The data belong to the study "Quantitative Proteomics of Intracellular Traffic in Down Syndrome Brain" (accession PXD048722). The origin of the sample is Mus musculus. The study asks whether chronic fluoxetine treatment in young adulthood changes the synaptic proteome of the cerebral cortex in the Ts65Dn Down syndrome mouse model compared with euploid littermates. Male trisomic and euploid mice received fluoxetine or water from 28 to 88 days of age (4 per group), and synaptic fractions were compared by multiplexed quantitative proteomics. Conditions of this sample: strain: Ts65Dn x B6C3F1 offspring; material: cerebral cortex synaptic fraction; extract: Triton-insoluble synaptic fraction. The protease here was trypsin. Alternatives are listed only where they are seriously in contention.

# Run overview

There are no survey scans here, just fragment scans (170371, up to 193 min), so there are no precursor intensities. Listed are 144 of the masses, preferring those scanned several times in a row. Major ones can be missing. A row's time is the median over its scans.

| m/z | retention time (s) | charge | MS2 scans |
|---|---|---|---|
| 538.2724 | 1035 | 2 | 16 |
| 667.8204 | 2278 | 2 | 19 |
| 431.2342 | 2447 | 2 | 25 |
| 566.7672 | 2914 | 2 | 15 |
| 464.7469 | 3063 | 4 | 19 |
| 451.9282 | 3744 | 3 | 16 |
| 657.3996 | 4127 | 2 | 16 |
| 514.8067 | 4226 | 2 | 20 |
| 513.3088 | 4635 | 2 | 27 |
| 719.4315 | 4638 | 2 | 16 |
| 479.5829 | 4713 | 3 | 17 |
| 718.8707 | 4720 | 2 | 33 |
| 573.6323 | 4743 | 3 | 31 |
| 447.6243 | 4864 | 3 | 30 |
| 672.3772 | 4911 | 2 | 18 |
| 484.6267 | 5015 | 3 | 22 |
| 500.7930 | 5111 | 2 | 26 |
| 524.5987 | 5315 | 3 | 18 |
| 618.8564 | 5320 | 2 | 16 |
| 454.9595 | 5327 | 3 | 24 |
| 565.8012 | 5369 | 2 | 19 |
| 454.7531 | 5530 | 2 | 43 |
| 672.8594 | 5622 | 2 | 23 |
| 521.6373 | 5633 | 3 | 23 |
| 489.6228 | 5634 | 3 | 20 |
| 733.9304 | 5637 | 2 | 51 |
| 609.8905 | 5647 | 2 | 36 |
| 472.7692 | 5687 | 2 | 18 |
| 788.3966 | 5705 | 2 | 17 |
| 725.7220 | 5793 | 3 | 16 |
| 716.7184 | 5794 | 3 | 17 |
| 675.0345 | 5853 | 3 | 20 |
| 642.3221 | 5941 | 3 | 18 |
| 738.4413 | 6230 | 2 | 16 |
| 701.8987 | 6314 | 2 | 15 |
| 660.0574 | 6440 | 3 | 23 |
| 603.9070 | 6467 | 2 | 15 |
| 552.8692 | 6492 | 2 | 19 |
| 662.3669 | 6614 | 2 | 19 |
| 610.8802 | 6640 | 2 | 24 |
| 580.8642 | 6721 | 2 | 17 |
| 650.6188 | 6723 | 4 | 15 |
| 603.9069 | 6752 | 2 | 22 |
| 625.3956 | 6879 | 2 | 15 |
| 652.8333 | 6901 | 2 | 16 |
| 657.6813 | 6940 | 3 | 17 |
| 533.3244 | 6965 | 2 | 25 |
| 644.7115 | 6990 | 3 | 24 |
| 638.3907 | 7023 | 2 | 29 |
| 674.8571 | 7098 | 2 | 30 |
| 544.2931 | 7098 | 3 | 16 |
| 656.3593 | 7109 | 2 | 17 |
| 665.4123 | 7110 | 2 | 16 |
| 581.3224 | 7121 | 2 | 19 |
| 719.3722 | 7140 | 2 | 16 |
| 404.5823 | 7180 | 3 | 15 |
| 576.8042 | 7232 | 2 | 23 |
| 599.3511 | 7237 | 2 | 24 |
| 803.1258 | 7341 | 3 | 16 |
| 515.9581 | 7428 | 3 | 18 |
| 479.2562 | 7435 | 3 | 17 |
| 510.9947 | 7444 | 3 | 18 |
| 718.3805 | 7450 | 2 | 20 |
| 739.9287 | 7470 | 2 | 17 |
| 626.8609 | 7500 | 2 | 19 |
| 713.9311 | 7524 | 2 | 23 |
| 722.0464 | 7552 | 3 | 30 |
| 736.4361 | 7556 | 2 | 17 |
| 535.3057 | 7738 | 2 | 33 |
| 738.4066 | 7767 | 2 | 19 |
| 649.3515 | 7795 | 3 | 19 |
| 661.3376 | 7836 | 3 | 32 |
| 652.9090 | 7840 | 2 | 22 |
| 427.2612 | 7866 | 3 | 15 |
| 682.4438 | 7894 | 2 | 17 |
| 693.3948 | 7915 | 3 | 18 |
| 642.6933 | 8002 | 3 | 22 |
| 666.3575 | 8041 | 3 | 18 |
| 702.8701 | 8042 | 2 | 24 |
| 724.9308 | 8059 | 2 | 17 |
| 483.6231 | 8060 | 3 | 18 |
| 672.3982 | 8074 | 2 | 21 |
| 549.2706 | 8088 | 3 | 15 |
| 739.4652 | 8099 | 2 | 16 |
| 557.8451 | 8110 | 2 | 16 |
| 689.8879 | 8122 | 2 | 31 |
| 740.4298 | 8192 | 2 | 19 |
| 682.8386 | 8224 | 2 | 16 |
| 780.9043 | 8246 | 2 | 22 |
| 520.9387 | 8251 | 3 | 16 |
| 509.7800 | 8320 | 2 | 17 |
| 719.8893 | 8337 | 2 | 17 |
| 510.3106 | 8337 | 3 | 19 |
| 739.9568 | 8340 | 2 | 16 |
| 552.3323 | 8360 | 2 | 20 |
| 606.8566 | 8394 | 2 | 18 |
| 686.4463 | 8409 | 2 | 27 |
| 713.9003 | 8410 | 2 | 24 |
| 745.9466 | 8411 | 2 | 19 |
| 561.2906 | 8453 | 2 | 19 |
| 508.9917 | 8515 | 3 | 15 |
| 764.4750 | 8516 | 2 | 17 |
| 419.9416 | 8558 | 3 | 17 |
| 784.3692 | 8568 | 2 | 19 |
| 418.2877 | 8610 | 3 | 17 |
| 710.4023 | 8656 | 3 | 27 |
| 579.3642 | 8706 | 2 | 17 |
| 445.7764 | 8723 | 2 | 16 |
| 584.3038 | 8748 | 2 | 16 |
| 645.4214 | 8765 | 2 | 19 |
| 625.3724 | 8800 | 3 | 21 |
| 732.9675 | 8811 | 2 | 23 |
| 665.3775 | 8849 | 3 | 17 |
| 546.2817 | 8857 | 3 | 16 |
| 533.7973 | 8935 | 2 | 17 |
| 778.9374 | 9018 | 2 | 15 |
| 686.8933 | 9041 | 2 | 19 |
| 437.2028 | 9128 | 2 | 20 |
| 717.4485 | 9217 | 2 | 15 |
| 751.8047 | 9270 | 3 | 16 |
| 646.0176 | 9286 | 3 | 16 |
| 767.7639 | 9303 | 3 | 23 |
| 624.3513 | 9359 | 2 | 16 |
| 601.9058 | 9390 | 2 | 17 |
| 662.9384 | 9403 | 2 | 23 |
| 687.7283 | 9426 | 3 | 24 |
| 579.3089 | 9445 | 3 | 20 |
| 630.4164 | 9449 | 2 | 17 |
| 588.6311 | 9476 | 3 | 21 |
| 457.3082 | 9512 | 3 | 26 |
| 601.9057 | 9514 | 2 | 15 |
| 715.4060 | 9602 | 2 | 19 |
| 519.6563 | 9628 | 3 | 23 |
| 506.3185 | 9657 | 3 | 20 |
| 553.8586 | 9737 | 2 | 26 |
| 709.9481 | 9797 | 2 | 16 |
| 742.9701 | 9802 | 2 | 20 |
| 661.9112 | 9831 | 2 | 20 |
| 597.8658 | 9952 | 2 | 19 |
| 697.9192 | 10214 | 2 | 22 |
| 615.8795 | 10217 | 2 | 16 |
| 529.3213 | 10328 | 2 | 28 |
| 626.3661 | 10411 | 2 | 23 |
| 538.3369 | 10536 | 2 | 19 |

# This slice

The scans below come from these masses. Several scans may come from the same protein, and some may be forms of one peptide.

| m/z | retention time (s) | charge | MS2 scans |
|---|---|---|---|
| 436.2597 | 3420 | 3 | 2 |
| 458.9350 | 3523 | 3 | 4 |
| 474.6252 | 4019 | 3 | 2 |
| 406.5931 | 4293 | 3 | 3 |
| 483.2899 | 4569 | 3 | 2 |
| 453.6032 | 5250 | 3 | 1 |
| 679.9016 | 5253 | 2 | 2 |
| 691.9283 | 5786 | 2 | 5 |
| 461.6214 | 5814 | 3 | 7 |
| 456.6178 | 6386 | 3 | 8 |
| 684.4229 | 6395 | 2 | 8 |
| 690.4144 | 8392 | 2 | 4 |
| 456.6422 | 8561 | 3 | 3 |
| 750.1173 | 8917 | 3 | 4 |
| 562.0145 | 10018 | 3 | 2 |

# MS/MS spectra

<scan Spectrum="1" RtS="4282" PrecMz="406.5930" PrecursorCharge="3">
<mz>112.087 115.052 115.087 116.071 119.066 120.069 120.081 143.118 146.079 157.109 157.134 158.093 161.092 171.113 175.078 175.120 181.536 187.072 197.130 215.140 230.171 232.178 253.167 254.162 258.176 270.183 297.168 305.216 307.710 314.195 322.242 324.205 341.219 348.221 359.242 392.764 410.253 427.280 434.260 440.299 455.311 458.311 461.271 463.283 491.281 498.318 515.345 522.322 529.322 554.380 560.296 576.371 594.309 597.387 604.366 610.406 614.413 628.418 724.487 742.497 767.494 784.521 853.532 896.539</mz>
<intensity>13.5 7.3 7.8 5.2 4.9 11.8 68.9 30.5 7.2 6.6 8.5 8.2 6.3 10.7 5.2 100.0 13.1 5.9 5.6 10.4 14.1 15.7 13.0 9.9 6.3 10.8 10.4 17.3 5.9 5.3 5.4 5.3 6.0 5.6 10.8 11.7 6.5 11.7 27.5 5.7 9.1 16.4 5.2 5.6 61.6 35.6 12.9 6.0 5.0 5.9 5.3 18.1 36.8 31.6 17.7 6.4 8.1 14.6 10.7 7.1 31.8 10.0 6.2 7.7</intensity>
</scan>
Assigned peaks: 175.120: y1 +R | 515.345: y4 +ALR | 258.176: y4++ | 614.413: y5 +V | 307.710: y5++ | 784.521: y7 +GI | 392.764: y7++ | 434.260: b1 +[+304.2071]-E | 491.281: b2 +G | 604.366: b3 +I | 157.109: y1-H2O | 158.093: y1-NH3 | 314.195: y2-NH3 | 427.280: y3-NH3 | 498.318: y4-NH3 | 597.387: y5-NH3 | 767.494: y7-NH3 | 463.283: a2 | 576.371: a3 | 143.118: int(GI-CO) | 171.113: int(GI) | 270.183: int(GIV) | 341.219: int(GIVA) | 440.299: int(VALR) | 112.087: imm(R-NH3) | 305.216: intact tag
Interpretation: [+304.2071]-EGIVALRR [98%]
Source protein: T-complex protein 1 subunit zeta (Cct6a, P80317)

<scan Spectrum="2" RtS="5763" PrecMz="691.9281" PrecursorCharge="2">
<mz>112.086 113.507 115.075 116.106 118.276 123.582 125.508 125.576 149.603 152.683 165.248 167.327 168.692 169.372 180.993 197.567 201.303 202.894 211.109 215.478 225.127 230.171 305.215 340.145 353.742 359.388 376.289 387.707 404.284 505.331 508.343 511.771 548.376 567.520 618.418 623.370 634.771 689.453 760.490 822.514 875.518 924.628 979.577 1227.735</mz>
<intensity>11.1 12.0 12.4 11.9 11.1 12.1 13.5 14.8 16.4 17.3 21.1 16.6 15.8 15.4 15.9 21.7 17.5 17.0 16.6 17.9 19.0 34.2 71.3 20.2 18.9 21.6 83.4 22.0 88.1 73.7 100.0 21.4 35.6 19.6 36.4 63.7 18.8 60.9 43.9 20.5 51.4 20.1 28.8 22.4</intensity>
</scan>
Assigned peaks: 508.343: y2 +GK[+304.2071] | 623.370: y3 +D | 689.453: b4 | 760.490: b5 +A | 875.518: b6 +D | 305.215: intact tag
Interpretation: [+304.2071]-LLTGADGK[+304.2071] [85%] / other [15%]
Source protein: Kinetochore protein Nuf2 (Nuf2, Q99P69)

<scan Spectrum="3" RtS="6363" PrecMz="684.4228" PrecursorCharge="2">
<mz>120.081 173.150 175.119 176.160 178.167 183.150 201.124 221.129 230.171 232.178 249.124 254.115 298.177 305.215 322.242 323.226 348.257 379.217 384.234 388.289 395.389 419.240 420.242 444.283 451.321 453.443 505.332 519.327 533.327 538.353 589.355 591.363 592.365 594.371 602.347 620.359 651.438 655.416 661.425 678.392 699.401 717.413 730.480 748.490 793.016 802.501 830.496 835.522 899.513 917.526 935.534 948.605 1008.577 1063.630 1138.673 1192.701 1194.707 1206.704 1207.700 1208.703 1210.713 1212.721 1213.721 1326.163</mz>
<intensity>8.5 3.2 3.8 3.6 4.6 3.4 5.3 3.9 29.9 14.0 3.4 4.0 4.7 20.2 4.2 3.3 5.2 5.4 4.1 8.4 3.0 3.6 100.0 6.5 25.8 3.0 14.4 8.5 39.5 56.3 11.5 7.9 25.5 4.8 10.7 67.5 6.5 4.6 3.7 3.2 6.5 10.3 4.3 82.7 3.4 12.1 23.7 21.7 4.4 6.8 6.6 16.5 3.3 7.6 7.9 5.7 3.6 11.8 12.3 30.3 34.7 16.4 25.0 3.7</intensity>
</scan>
Assigned peaks: 451.321: y1 +K[+304.2071] | 538.353: y2 +S | 651.438: y3 +I | 748.490: y4 +P | 835.522: y5 +S | 948.605: y6 +L | 420.242: b1 +[+304.2071]-D | 533.327: b2 +L | 620.359: b3 +S | 717.413: b4 +P | 830.496: b5 +I | 917.526: b6 +S | 730.480: y4-H2O | 602.347: b3-H2O | 699.401: b4-H2O | 899.513: b6-H2O | 505.332: a2 | 592.365: a3 | 802.501: a5 | 201.124: int(LS) | 298.177: int(LSP) | 305.215: intact tag
Interpretation: [+304.2071]-DLSPISK[+304.2071] [99%]
Source protein: Voltage-dependent calcium channel gamma-3 subunit (Cacng3, Q9JJV5)

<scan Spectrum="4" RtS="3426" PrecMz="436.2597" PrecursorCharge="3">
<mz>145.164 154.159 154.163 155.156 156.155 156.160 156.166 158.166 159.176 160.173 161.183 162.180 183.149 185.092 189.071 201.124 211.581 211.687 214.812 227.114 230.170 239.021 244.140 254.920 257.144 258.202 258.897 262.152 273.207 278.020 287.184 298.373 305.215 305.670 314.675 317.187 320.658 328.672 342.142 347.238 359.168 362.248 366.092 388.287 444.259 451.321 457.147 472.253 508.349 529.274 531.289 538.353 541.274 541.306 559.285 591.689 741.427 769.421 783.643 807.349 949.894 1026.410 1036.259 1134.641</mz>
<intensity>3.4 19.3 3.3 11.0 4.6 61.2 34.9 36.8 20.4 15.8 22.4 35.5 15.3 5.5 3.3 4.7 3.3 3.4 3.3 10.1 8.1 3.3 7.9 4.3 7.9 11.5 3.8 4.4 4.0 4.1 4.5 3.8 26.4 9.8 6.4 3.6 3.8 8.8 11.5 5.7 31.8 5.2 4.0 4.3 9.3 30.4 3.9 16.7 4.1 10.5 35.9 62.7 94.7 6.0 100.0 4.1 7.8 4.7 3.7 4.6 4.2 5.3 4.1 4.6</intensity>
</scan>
Relative to scan 3, the neutral mass is about 61.07 Da lighter. The peaks in common include scan 3's y1 and y2. Shifted by that mass: that scan's b1 to 359.168 (b3 here), b2 to 472.253 (b4 here), b3 to 559.285 (b5 here), b5 to 769.421 (b7 here).
Assigned peaks: 451.321: y1 +K[+304.2071] | 538.353: y2 +S | 244.140: b2 +SR | 359.168: b3 +D | 472.253: b4 +L | 559.285: b5 +S | 328.672: b6++ +P | 769.421: b7 +I | 227.114: b2-NH3 | 342.142: b3-NH3 | 541.274: b5-H2O | 444.259: a4 | 531.289: a5 | 741.427: a7 | 185.092: int(SP) | 201.124: int(LS) | 305.215: intact tag
Interpretation: SRDLSPISK[+304.2071] [99%]
Source protein: Voltage-dependent calcium channel gamma-3 subunit (Cacng3, Q9JJV5)

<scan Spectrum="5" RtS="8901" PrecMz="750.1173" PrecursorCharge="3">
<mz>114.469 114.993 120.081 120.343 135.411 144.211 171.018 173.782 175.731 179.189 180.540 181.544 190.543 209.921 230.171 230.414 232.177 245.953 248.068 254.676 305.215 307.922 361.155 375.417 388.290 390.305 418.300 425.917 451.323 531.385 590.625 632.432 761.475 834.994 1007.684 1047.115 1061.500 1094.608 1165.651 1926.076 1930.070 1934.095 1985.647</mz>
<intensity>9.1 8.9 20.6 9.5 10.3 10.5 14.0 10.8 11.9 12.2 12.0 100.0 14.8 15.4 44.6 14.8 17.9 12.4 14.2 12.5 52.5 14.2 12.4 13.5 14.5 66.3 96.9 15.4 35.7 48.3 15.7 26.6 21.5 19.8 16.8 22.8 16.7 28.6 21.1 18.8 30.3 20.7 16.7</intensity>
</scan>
Assigned peaks: 451.323: y1 +K[+304.2071] | 418.300: b1 +[+304.2071]-I | 531.385: b2 +I | 632.432: b3 +T | 761.475: b4 +E | 1094.608: b7 +GFE | 1165.651: b8 +A | 834.994: b10++ +AK[+304.2071] | 390.305: a1 | 120.081: imm(F) | 305.215: intact tag
Interpretation: [+304.2071]-IITEGFEAAK[+304.2071]EK[+304.2071] [99%]
Source protein: T-complex protein 1 subunit zeta (Cct6a, P80317)

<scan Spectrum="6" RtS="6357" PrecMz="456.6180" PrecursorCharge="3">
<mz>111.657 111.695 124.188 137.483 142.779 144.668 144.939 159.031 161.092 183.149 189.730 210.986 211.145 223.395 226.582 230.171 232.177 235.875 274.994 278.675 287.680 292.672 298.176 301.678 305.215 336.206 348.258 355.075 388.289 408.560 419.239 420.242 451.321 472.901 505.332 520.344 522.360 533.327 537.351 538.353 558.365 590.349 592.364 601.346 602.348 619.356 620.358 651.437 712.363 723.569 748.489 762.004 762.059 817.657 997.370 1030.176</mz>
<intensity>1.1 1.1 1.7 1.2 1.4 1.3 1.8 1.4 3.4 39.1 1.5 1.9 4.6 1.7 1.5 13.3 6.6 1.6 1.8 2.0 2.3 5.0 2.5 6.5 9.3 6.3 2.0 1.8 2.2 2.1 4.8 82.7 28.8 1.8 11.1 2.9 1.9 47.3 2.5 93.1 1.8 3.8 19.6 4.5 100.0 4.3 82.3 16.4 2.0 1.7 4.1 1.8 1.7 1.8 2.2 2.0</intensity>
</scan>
Same neutral mass as scan 3, at another charge and at about the same time. Shared peaks include scan 3's b1, b2, b3, y1, y2, y3 and y4.
Assigned peaks: 451.321: y1 +K[+304.2071] | 538.353: y2 +S | 651.437: y3 +I | 748.489: y4 +P | 420.242: b1 +[+304.2071]-D | 533.327: b2 +L | 620.358: b3 +S | 520.344: y2-H2O | 602.348: b3-H2O | 505.332: a2 | 592.364: a3 | 183.149: int(PI-CO) | 211.145: int(PI) | 298.176: int(LSP) | 305.215: intact tag
Interpretation: [+304.2071]-DLSPISK[+304.2071] [99%]
Source protein: Voltage-dependent calcium channel gamma-3 subunit (Cacng3, Q9JJV5)

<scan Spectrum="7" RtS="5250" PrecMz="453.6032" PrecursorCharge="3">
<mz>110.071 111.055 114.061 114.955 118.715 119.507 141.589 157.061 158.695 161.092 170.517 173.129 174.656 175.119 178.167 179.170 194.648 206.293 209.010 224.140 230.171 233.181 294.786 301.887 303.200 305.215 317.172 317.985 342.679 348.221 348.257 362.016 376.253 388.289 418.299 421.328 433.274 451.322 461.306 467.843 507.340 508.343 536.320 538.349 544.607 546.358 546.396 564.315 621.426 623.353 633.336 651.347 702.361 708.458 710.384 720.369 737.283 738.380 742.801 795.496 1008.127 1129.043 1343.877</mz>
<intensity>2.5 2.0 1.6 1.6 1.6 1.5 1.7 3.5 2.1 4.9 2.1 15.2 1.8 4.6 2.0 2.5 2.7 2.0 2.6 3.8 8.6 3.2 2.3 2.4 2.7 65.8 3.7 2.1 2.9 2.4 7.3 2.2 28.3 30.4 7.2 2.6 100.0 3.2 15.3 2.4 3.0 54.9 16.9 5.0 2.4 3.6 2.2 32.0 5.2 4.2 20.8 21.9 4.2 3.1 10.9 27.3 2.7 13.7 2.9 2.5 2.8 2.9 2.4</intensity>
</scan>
Assigned peaks: 508.343: y2 +K[+304.2071]G | 621.426: y3 +L | 708.458: y4 +S | 795.496: y5 +S | 376.253: b1 +[+304.2071]-A | 433.274: b2 +G | 564.315: b3 +M | 651.347: b4 +S | 738.380: b5 +S | 633.336: b4-H2O | 720.369: b5-H2O | 348.257: a1 | 536.320: a3 | 623.353: a4 | 710.384: a5 | 546.396: int(LK[+304.2071]) | 305.215: intact tag
Interpretation: [+304.2071]-AGMSSLK[+304.2071]G [99%]
Source protein: T-complex protein 1 subunit zeta (Cct6a, P80317)

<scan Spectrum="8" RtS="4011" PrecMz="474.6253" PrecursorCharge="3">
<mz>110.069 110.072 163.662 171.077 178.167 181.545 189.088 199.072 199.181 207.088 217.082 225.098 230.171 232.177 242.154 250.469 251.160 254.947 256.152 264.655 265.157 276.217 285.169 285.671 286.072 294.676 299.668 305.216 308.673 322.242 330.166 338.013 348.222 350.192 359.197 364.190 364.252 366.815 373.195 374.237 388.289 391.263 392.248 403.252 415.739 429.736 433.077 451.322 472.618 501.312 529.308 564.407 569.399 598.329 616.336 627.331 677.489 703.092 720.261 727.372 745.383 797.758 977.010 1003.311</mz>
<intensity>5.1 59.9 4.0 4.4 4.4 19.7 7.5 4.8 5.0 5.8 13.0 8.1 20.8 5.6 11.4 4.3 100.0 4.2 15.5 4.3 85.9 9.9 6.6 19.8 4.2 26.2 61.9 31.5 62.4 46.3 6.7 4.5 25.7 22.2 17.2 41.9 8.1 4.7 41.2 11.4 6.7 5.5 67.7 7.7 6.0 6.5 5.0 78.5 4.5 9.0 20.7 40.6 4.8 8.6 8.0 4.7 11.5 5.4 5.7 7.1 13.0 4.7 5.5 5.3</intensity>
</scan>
Assigned peaks: 451.322: y1 +K[+304.2071] | 564.407: y2 +L | 677.489: y3 +L | 392.248: b1 +[+304.2071]-S | 529.308: b2 +H | 265.157: b2++ | 616.336: b3 +S | 308.673: b3++ | 745.383: b4 +E | 373.195: b4++ | 429.736: b5++ +L | 256.152: b2-H2O++ | 598.329: b3-H2O | 299.668: b3-H2O++ | 727.372: b4-H2O | 364.190: b4-H2O++ | 364.252: a1 | 501.312: a2 | 189.088: int(SE-CO) | 199.072: int(SE-H2O) | 207.088: int(HS-H2O) | 217.082: int(SE) | 225.098: int(HS) | 330.166: int(SEL) | 110.072: imm(H) | 305.216: intact tag
Interpretation: [+304.2071]-SHSELLK[+304.2071] [99%]
Source protein: Voltage-dependent calcium channel gamma-3 subunit (Cacng3, Q9JJV5)

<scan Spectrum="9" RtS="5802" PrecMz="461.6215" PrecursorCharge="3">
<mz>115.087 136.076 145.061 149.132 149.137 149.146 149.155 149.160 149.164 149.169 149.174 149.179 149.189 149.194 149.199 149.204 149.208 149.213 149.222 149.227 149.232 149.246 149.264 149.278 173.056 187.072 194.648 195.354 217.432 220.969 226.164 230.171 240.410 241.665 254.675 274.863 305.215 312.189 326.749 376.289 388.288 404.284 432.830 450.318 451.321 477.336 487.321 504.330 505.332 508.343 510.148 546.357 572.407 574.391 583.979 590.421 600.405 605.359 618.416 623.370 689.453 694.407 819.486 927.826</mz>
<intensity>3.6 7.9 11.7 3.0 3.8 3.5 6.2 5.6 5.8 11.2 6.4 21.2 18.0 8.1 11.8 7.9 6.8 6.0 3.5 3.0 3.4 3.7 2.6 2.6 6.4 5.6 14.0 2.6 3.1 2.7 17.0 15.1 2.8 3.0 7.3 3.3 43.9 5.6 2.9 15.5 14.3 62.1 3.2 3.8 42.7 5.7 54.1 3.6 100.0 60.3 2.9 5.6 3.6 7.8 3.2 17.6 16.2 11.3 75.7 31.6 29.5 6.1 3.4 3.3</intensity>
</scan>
Same neutral mass as scan 2, at another charge. Shared peaks include scan 2's b4, y2 and y3.
Assigned peaks: 451.321: y1 +K[+304.2071] | 226.164: y1++ | 508.343: y2 +G | 254.675: y2++ | 623.370: y3 +D | 312.189: y3++ | 694.407: y4 +A | 689.453: b4 | 605.359: y3-H2O | 305.215: intact tag
Interpretation: [+304.2071]-LLTGADGK[+304.2071] [85%] / other [15%]
Source protein: Kinetochore protein Nuf2 (Nuf2, Q99P69)

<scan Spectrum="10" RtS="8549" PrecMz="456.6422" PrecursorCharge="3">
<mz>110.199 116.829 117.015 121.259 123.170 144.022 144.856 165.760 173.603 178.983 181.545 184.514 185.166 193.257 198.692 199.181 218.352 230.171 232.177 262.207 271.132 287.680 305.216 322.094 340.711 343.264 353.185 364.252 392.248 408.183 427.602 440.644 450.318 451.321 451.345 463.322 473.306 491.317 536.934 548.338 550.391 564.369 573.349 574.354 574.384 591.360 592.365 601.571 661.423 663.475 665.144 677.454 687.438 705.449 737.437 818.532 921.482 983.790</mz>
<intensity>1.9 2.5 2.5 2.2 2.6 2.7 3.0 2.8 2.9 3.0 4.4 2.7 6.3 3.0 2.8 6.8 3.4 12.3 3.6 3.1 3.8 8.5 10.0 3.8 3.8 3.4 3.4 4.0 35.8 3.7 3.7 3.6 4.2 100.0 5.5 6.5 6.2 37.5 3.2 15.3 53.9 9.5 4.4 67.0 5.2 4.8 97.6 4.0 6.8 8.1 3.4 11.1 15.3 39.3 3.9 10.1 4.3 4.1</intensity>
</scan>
Assigned peaks: 451.321: y1 +K[+304.2071] | 550.391: y2 +V | 663.475: y3 +L | 392.248: b1 +[+304.2071]-S | 491.317: b2 +V | 592.365: b3 +T | 705.449: b4 +L | 818.532: b5 +L | 473.306: b2-H2O | 574.354: b3-H2O | 687.438: b4-H2O | 364.252: a1 | 463.322: a2 | 564.369: a3 | 677.454: a4 | 305.216: intact tag
Interpretation: [+304.2071]-SVTLLVK[+304.2071] [95%]
Source protein: T-complex protein 1 subunit zeta (Cct6a, P80317) (or a close relative)

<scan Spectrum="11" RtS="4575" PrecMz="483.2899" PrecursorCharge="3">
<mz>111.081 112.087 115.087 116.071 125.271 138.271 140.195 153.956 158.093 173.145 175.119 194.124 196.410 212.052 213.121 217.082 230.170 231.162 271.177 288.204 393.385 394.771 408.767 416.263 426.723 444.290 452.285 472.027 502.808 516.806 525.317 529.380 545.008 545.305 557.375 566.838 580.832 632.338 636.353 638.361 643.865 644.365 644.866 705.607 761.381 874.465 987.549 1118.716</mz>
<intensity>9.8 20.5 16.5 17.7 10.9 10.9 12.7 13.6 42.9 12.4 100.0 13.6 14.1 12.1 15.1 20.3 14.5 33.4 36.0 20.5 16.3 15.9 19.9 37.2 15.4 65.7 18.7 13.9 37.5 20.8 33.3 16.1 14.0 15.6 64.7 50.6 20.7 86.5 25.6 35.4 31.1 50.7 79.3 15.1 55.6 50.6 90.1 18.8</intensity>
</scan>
Assigned peaks: 175.119: y1 +R | 288.204: y2 +L | 416.263: y3 +Q | 545.305: y4 +E | 632.338: y5 +S | 761.381: y6 +E | 874.465: y7 +L | 987.549: y8 +L | 231.162: b1++ +[+304.2071]-R | 408.767: b4++ +LLE | 452.285: b5++ +S | 516.806: b6++ +E | 580.832: b7++ +Q | 158.093: y1-NH3 | 271.177: y2-NH3 | 557.375: b2-NH3 | 217.082: int(ES) | 112.087: imm(R-NH3)
Interpretation: [+304.2071]-RLLESEQLR [99%]
Source protein: MAP kinase-activating death domain protein (Madd, Q80U28)

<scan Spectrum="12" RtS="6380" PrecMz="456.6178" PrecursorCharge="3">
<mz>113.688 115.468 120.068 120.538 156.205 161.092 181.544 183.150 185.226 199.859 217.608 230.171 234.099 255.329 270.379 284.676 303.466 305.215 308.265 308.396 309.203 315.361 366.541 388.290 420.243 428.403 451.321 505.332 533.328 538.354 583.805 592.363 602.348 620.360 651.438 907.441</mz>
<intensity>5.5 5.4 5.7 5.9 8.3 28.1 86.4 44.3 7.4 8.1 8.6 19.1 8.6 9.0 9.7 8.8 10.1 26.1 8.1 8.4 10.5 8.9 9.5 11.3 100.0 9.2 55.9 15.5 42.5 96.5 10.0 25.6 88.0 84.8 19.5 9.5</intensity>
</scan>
The same neutral mass as scan 3, in a different charge state and at about the same time. The peaks in common include scan 3's b1, b2, b3, y1, y2 and y3.
Assigned peaks: 451.321: y1 +K[+304.2071] | 538.354: y2 +S | 651.438: y3 +I | 420.243: b1 +[+304.2071]-D | 533.328: b2 +L | 620.360: b3 +S | 602.348: b3-H2O | 505.332: a2 | 592.363: a3 | 305.215: intact tag
Interpretation: [+304.2071]-DLSPISK[+304.2071] [98%]
Source protein: Voltage-dependent calcium channel gamma-3 subunit (Cacng3, Q9JJV5)

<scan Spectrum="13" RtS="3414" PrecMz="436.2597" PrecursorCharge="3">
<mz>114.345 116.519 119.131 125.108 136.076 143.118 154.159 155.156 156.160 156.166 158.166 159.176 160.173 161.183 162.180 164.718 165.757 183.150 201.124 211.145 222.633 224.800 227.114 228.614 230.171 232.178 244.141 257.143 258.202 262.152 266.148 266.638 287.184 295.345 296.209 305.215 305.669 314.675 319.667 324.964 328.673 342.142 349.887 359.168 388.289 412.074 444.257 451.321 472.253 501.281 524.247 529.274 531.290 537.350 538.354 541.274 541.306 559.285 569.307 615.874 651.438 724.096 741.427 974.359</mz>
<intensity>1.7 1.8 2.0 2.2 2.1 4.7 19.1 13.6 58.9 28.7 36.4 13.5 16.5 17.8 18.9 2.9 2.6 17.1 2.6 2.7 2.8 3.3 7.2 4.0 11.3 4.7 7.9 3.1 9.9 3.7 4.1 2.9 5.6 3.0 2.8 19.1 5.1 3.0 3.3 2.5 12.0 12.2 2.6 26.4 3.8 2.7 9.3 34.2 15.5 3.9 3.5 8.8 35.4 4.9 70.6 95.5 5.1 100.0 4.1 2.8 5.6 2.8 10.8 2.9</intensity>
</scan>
Same precursor as scan 4 and at about the same time. The peaks in common include that scan's b2, b3, b4, b5, b6++, y1 and y2.
Assigned peaks: 451.321: y1 +K[+304.2071] | 538.354: y2 +S | 651.438: y3 +I | 244.141: b2 +SR | 359.168: b3 +D | 472.253: b4 +L | 559.285: b5 +S | 328.673: b6++ +P | 227.114: b2-NH3 | 342.142: b3-NH3 | 541.274: b5-H2O | 319.667: b6-H2O++ | 444.257: a4 | 531.290: a5 | 183.150: int(PI-CO) | 201.124: int(LS) | 211.145: int(PI) | 305.215: intact tag
Interpretation: SRDLSPISK[+304.2071] [99%]
Source protein: Voltage-dependent calcium channel gamma-3 subunit (Cacng3, Q9JJV5)

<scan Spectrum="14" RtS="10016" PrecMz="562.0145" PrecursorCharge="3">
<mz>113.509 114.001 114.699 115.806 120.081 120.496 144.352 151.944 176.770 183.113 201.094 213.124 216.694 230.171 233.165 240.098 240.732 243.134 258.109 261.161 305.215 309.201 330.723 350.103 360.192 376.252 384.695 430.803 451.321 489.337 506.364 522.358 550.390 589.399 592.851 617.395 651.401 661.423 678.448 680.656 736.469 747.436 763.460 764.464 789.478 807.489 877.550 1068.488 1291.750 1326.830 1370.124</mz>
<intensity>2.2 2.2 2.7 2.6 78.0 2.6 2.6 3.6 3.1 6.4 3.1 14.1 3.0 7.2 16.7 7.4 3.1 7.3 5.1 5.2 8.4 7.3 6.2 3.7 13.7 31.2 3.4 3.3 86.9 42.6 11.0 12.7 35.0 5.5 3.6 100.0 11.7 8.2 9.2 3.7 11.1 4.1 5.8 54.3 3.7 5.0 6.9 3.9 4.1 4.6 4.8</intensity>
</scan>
Assigned peaks: 451.321: y1 +K[+304.2071] | 550.390: y2 +V | 678.448: y3 +Q | 807.489: y4 +E | 376.252: b1 +[+304.2071]-A | 489.337: b2 +L | 617.395: b3 +Q | 764.464: b4 +F | 877.550: b5 +L | 661.423: y3-NH3 | 789.478: y4-H2O | 1291.750: y8-NH3 | 747.436: b4-NH3 | 589.399: a3 | 736.469: a4 | 233.165: int(FL-CO) | 240.098: int(EQ-H2O) | 243.134: int(LE) | 258.109: int(EQ) | 261.161: int(FL) | 120.081: imm(F) | 305.215: intact tag
Interpretation: [+304.2071]-ALQFLEQVK[+304.2071] [99%]
Source protein: T-complex protein 1 subunit zeta (Cct6a, P80317)

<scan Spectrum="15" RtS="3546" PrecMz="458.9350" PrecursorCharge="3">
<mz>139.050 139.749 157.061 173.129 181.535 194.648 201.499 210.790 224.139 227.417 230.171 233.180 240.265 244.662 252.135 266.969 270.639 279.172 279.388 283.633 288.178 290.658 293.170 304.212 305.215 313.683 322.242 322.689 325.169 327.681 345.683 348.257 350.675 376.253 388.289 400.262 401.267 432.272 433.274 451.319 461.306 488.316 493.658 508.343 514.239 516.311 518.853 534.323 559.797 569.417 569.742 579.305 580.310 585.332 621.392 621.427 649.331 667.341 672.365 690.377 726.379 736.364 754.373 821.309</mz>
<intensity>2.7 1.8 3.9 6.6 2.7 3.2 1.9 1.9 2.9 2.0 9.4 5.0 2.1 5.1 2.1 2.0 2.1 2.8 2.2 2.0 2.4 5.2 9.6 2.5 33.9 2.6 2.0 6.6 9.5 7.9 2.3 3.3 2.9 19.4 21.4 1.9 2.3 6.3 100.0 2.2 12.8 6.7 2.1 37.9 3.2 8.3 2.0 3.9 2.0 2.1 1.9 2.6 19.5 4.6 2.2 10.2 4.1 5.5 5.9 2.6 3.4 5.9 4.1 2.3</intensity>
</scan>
Against scan 7, this peptide measures about 16.00 Da heavier. Recurring here: scan 7's b1, b2, y2 and y3. Moved by the same mass: scan 7's b3 to 580.310, b4 to 667.341, b5 to 754.373.
Assigned peaks: 508.343: y2 +K[+304.2071]G | 621.427: y3 +L | 376.253: b1 +[+304.2071]-A | 433.274: b2 +G | 580.310: b3 +M[+15.9949] | 667.341: b4 +S | 754.373: b5 +S | 516.311: b3-CH4SO | 649.331: b4-H2O | 690.377: b5-CH4SO | 736.364: b5-H2O | 348.257: a1 | 726.379: a5 | 305.215: intact tag
Interpretation: [+304.2071]-AGM[+15.9949]SSLK[+304.2071]G [99%]
Source protein: T-complex protein 1 subunit zeta (Cct6a, P80317)

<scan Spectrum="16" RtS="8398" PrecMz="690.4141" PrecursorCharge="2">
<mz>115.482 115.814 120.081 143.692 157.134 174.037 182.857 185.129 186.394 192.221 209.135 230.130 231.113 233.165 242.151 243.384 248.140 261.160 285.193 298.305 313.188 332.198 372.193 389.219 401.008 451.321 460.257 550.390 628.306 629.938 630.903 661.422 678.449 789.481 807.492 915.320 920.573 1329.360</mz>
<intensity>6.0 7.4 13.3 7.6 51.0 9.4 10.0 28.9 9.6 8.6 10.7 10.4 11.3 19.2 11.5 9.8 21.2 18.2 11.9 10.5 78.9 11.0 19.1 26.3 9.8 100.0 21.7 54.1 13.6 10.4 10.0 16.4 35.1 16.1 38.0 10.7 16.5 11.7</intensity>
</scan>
Relative to scan 14, this peptide measures about 304.21 Da lighter. Recurring here: that scan's y1, y2, y3 and y4. Moved by the same mass: that scan's b2 to 185.129, b3 to 313.188, b4 to 460.257.
Assigned peaks: 451.321: y1 +K[+304.2071] | 550.390: y2 +V | 678.449: y3 +Q | 807.492: y4 +E | 920.573: y5 +L | 185.129: b2 +AL | 313.188: b3 +Q | 460.257: b4 +F | 661.422: y3-NH3 | 789.481: y4-H2O | 157.134: a2 | 285.193: a3 | 233.165: int(FL-CO) | 242.151: int(LQ) | 261.160: int(FL) | 389.219: int(LQF) | 120.081: imm(F)
Interpretation: ALQFLEQVK[+304.2071] [99%]
Source protein: T-complex protein 1 subunit zeta (Cct6a, P80317)

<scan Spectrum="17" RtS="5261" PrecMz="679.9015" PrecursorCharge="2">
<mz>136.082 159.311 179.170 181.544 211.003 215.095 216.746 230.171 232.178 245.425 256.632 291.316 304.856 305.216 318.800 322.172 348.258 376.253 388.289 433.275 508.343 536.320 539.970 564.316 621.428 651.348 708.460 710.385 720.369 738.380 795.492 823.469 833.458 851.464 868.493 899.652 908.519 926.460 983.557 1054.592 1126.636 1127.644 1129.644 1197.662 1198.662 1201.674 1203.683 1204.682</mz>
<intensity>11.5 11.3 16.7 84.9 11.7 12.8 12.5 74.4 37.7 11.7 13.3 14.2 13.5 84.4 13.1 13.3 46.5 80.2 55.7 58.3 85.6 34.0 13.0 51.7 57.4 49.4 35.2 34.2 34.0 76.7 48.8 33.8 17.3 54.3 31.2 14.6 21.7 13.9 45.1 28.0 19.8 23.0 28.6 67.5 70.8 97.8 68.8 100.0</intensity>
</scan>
The same neutral mass as scan 7, in a different charge state and at about the same time. Shared peaks include scan 7's b2, b3, b4, b5, y2, y3, y4 and y5.
Assigned peaks: 508.343: y2 +K[+304.2071]G | 621.428: y3 +L | 708.460: y4 +S | 795.492: y5 +S | 983.557: y7 +GM | 376.253: b1 +[+304.2071]-A | 433.275: b2 +G | 564.316: b3 +M | 651.348: b4 +S | 738.380: b5 +S | 851.464: b6 +L | 908.519: y6-H2O | 720.369: b5-H2O | 833.458: b6-H2O | 348.258: a1 | 536.320: a3 | 710.385: a5 | 823.469: a6 | 305.216: intact tag
Interpretation: [+304.2071]-AGMSSLK[+304.2071]G [99%]
Source protein: T-complex protein 1 subunit zeta (Cct6a, P80317)

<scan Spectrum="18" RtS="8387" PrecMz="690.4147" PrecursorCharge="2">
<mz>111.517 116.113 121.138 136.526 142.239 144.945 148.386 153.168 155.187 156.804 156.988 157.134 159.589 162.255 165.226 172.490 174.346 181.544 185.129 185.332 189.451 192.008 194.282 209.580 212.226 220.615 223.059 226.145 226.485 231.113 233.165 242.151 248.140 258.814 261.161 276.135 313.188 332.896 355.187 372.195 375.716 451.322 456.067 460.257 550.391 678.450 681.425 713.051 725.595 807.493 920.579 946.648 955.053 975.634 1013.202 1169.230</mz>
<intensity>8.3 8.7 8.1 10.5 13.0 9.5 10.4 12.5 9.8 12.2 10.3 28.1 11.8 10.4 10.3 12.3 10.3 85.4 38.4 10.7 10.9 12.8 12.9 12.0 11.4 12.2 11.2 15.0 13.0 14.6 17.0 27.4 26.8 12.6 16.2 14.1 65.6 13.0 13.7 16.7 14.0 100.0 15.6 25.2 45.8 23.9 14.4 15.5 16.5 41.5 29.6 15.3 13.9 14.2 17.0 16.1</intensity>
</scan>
The same precursor as scan 16 and at about the same time. Recurring here: that scan's b2, b3, b4, y1, y2, y3, y4 and y5.
Assigned peaks: 451.322: y1 +K[+304.2071] | 550.391: y2 +V | 678.450: y3 +Q | 807.493: y4 +E | 920.579: y5 +L | 185.129: b2 +AL | 313.188: b3 +Q | 460.257: b4 +F | 157.134: a2
Interpretation: ALQFLEQVK[+304.2071] [99%]
Source protein: T-complex protein 1 subunit zeta (Cct6a, P80317)

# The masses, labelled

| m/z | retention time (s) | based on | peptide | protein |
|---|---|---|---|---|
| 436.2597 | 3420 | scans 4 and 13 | SRDLSPISK[+304.2071] | Cacng3 |
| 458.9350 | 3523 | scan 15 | [+304.2071]-AGM[+15.9949]SSLK[+304.2071]G | Cct6a |
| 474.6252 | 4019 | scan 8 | [+304.2071]-SHSELLK[+304.2071] | Cacng3 |
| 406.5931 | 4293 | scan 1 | [+304.2071]-EGIVALRR | Cct6a |
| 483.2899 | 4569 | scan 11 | [+304.2071]-RLLESEQLR | Madd |
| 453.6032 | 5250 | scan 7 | [+304.2071]-AGMSSLK[+304.2071]G | Cct6a |
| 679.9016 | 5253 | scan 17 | [+304.2071]-AGMSSLK[+304.2071]G | Cct6a |
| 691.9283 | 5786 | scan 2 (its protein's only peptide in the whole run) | [+304.2071]-LLTGADGK[+304.2071] | Nuf2 (rests on one peptide) |
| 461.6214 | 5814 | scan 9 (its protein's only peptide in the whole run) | [+304.2071]-LLTGADGK[+304.2071] | Nuf2 (rests on one peptide) |
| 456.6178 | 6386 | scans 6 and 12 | [+304.2071]-DLSPISK[+304.2071] | Cacng3 |
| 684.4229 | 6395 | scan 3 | [+304.2071]-DLSPISK[+304.2071] | Cacng3 |
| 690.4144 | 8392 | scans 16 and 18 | ALQFLEQVK[+304.2071] | Cct6a |
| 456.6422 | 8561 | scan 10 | [+304.2071]-SVTLLVK[+304.2071] | Cct6a (or a close relative) |
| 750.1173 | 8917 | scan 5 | [+304.2071]-IITEGFEAAK[+304.2071]EK[+304.2071] | Cct6a |
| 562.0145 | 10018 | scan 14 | [+304.2071]-ALQFLEQVK[+304.2071] | Cct6a |

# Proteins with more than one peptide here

- Scans 1, 5, 7, 10, 14, 15, 16, 17 and 18: 5 peptides of T-complex protein 1 subunit zeta (Cct6a, P80317). These scans cover residues 118-138, 308-315, 371-377 and 524-531 of its 531 residues. 1 of the peptides could also come from a close relative.
- Scans 3, 4, 6, 8, 12 and 13: 3 peptides of Voltage-dependent calcium channel gamma-3 subunit (Cacng3, Q9JJV5). These scans cover residues 211-217 and 244-252 of its 315 residues.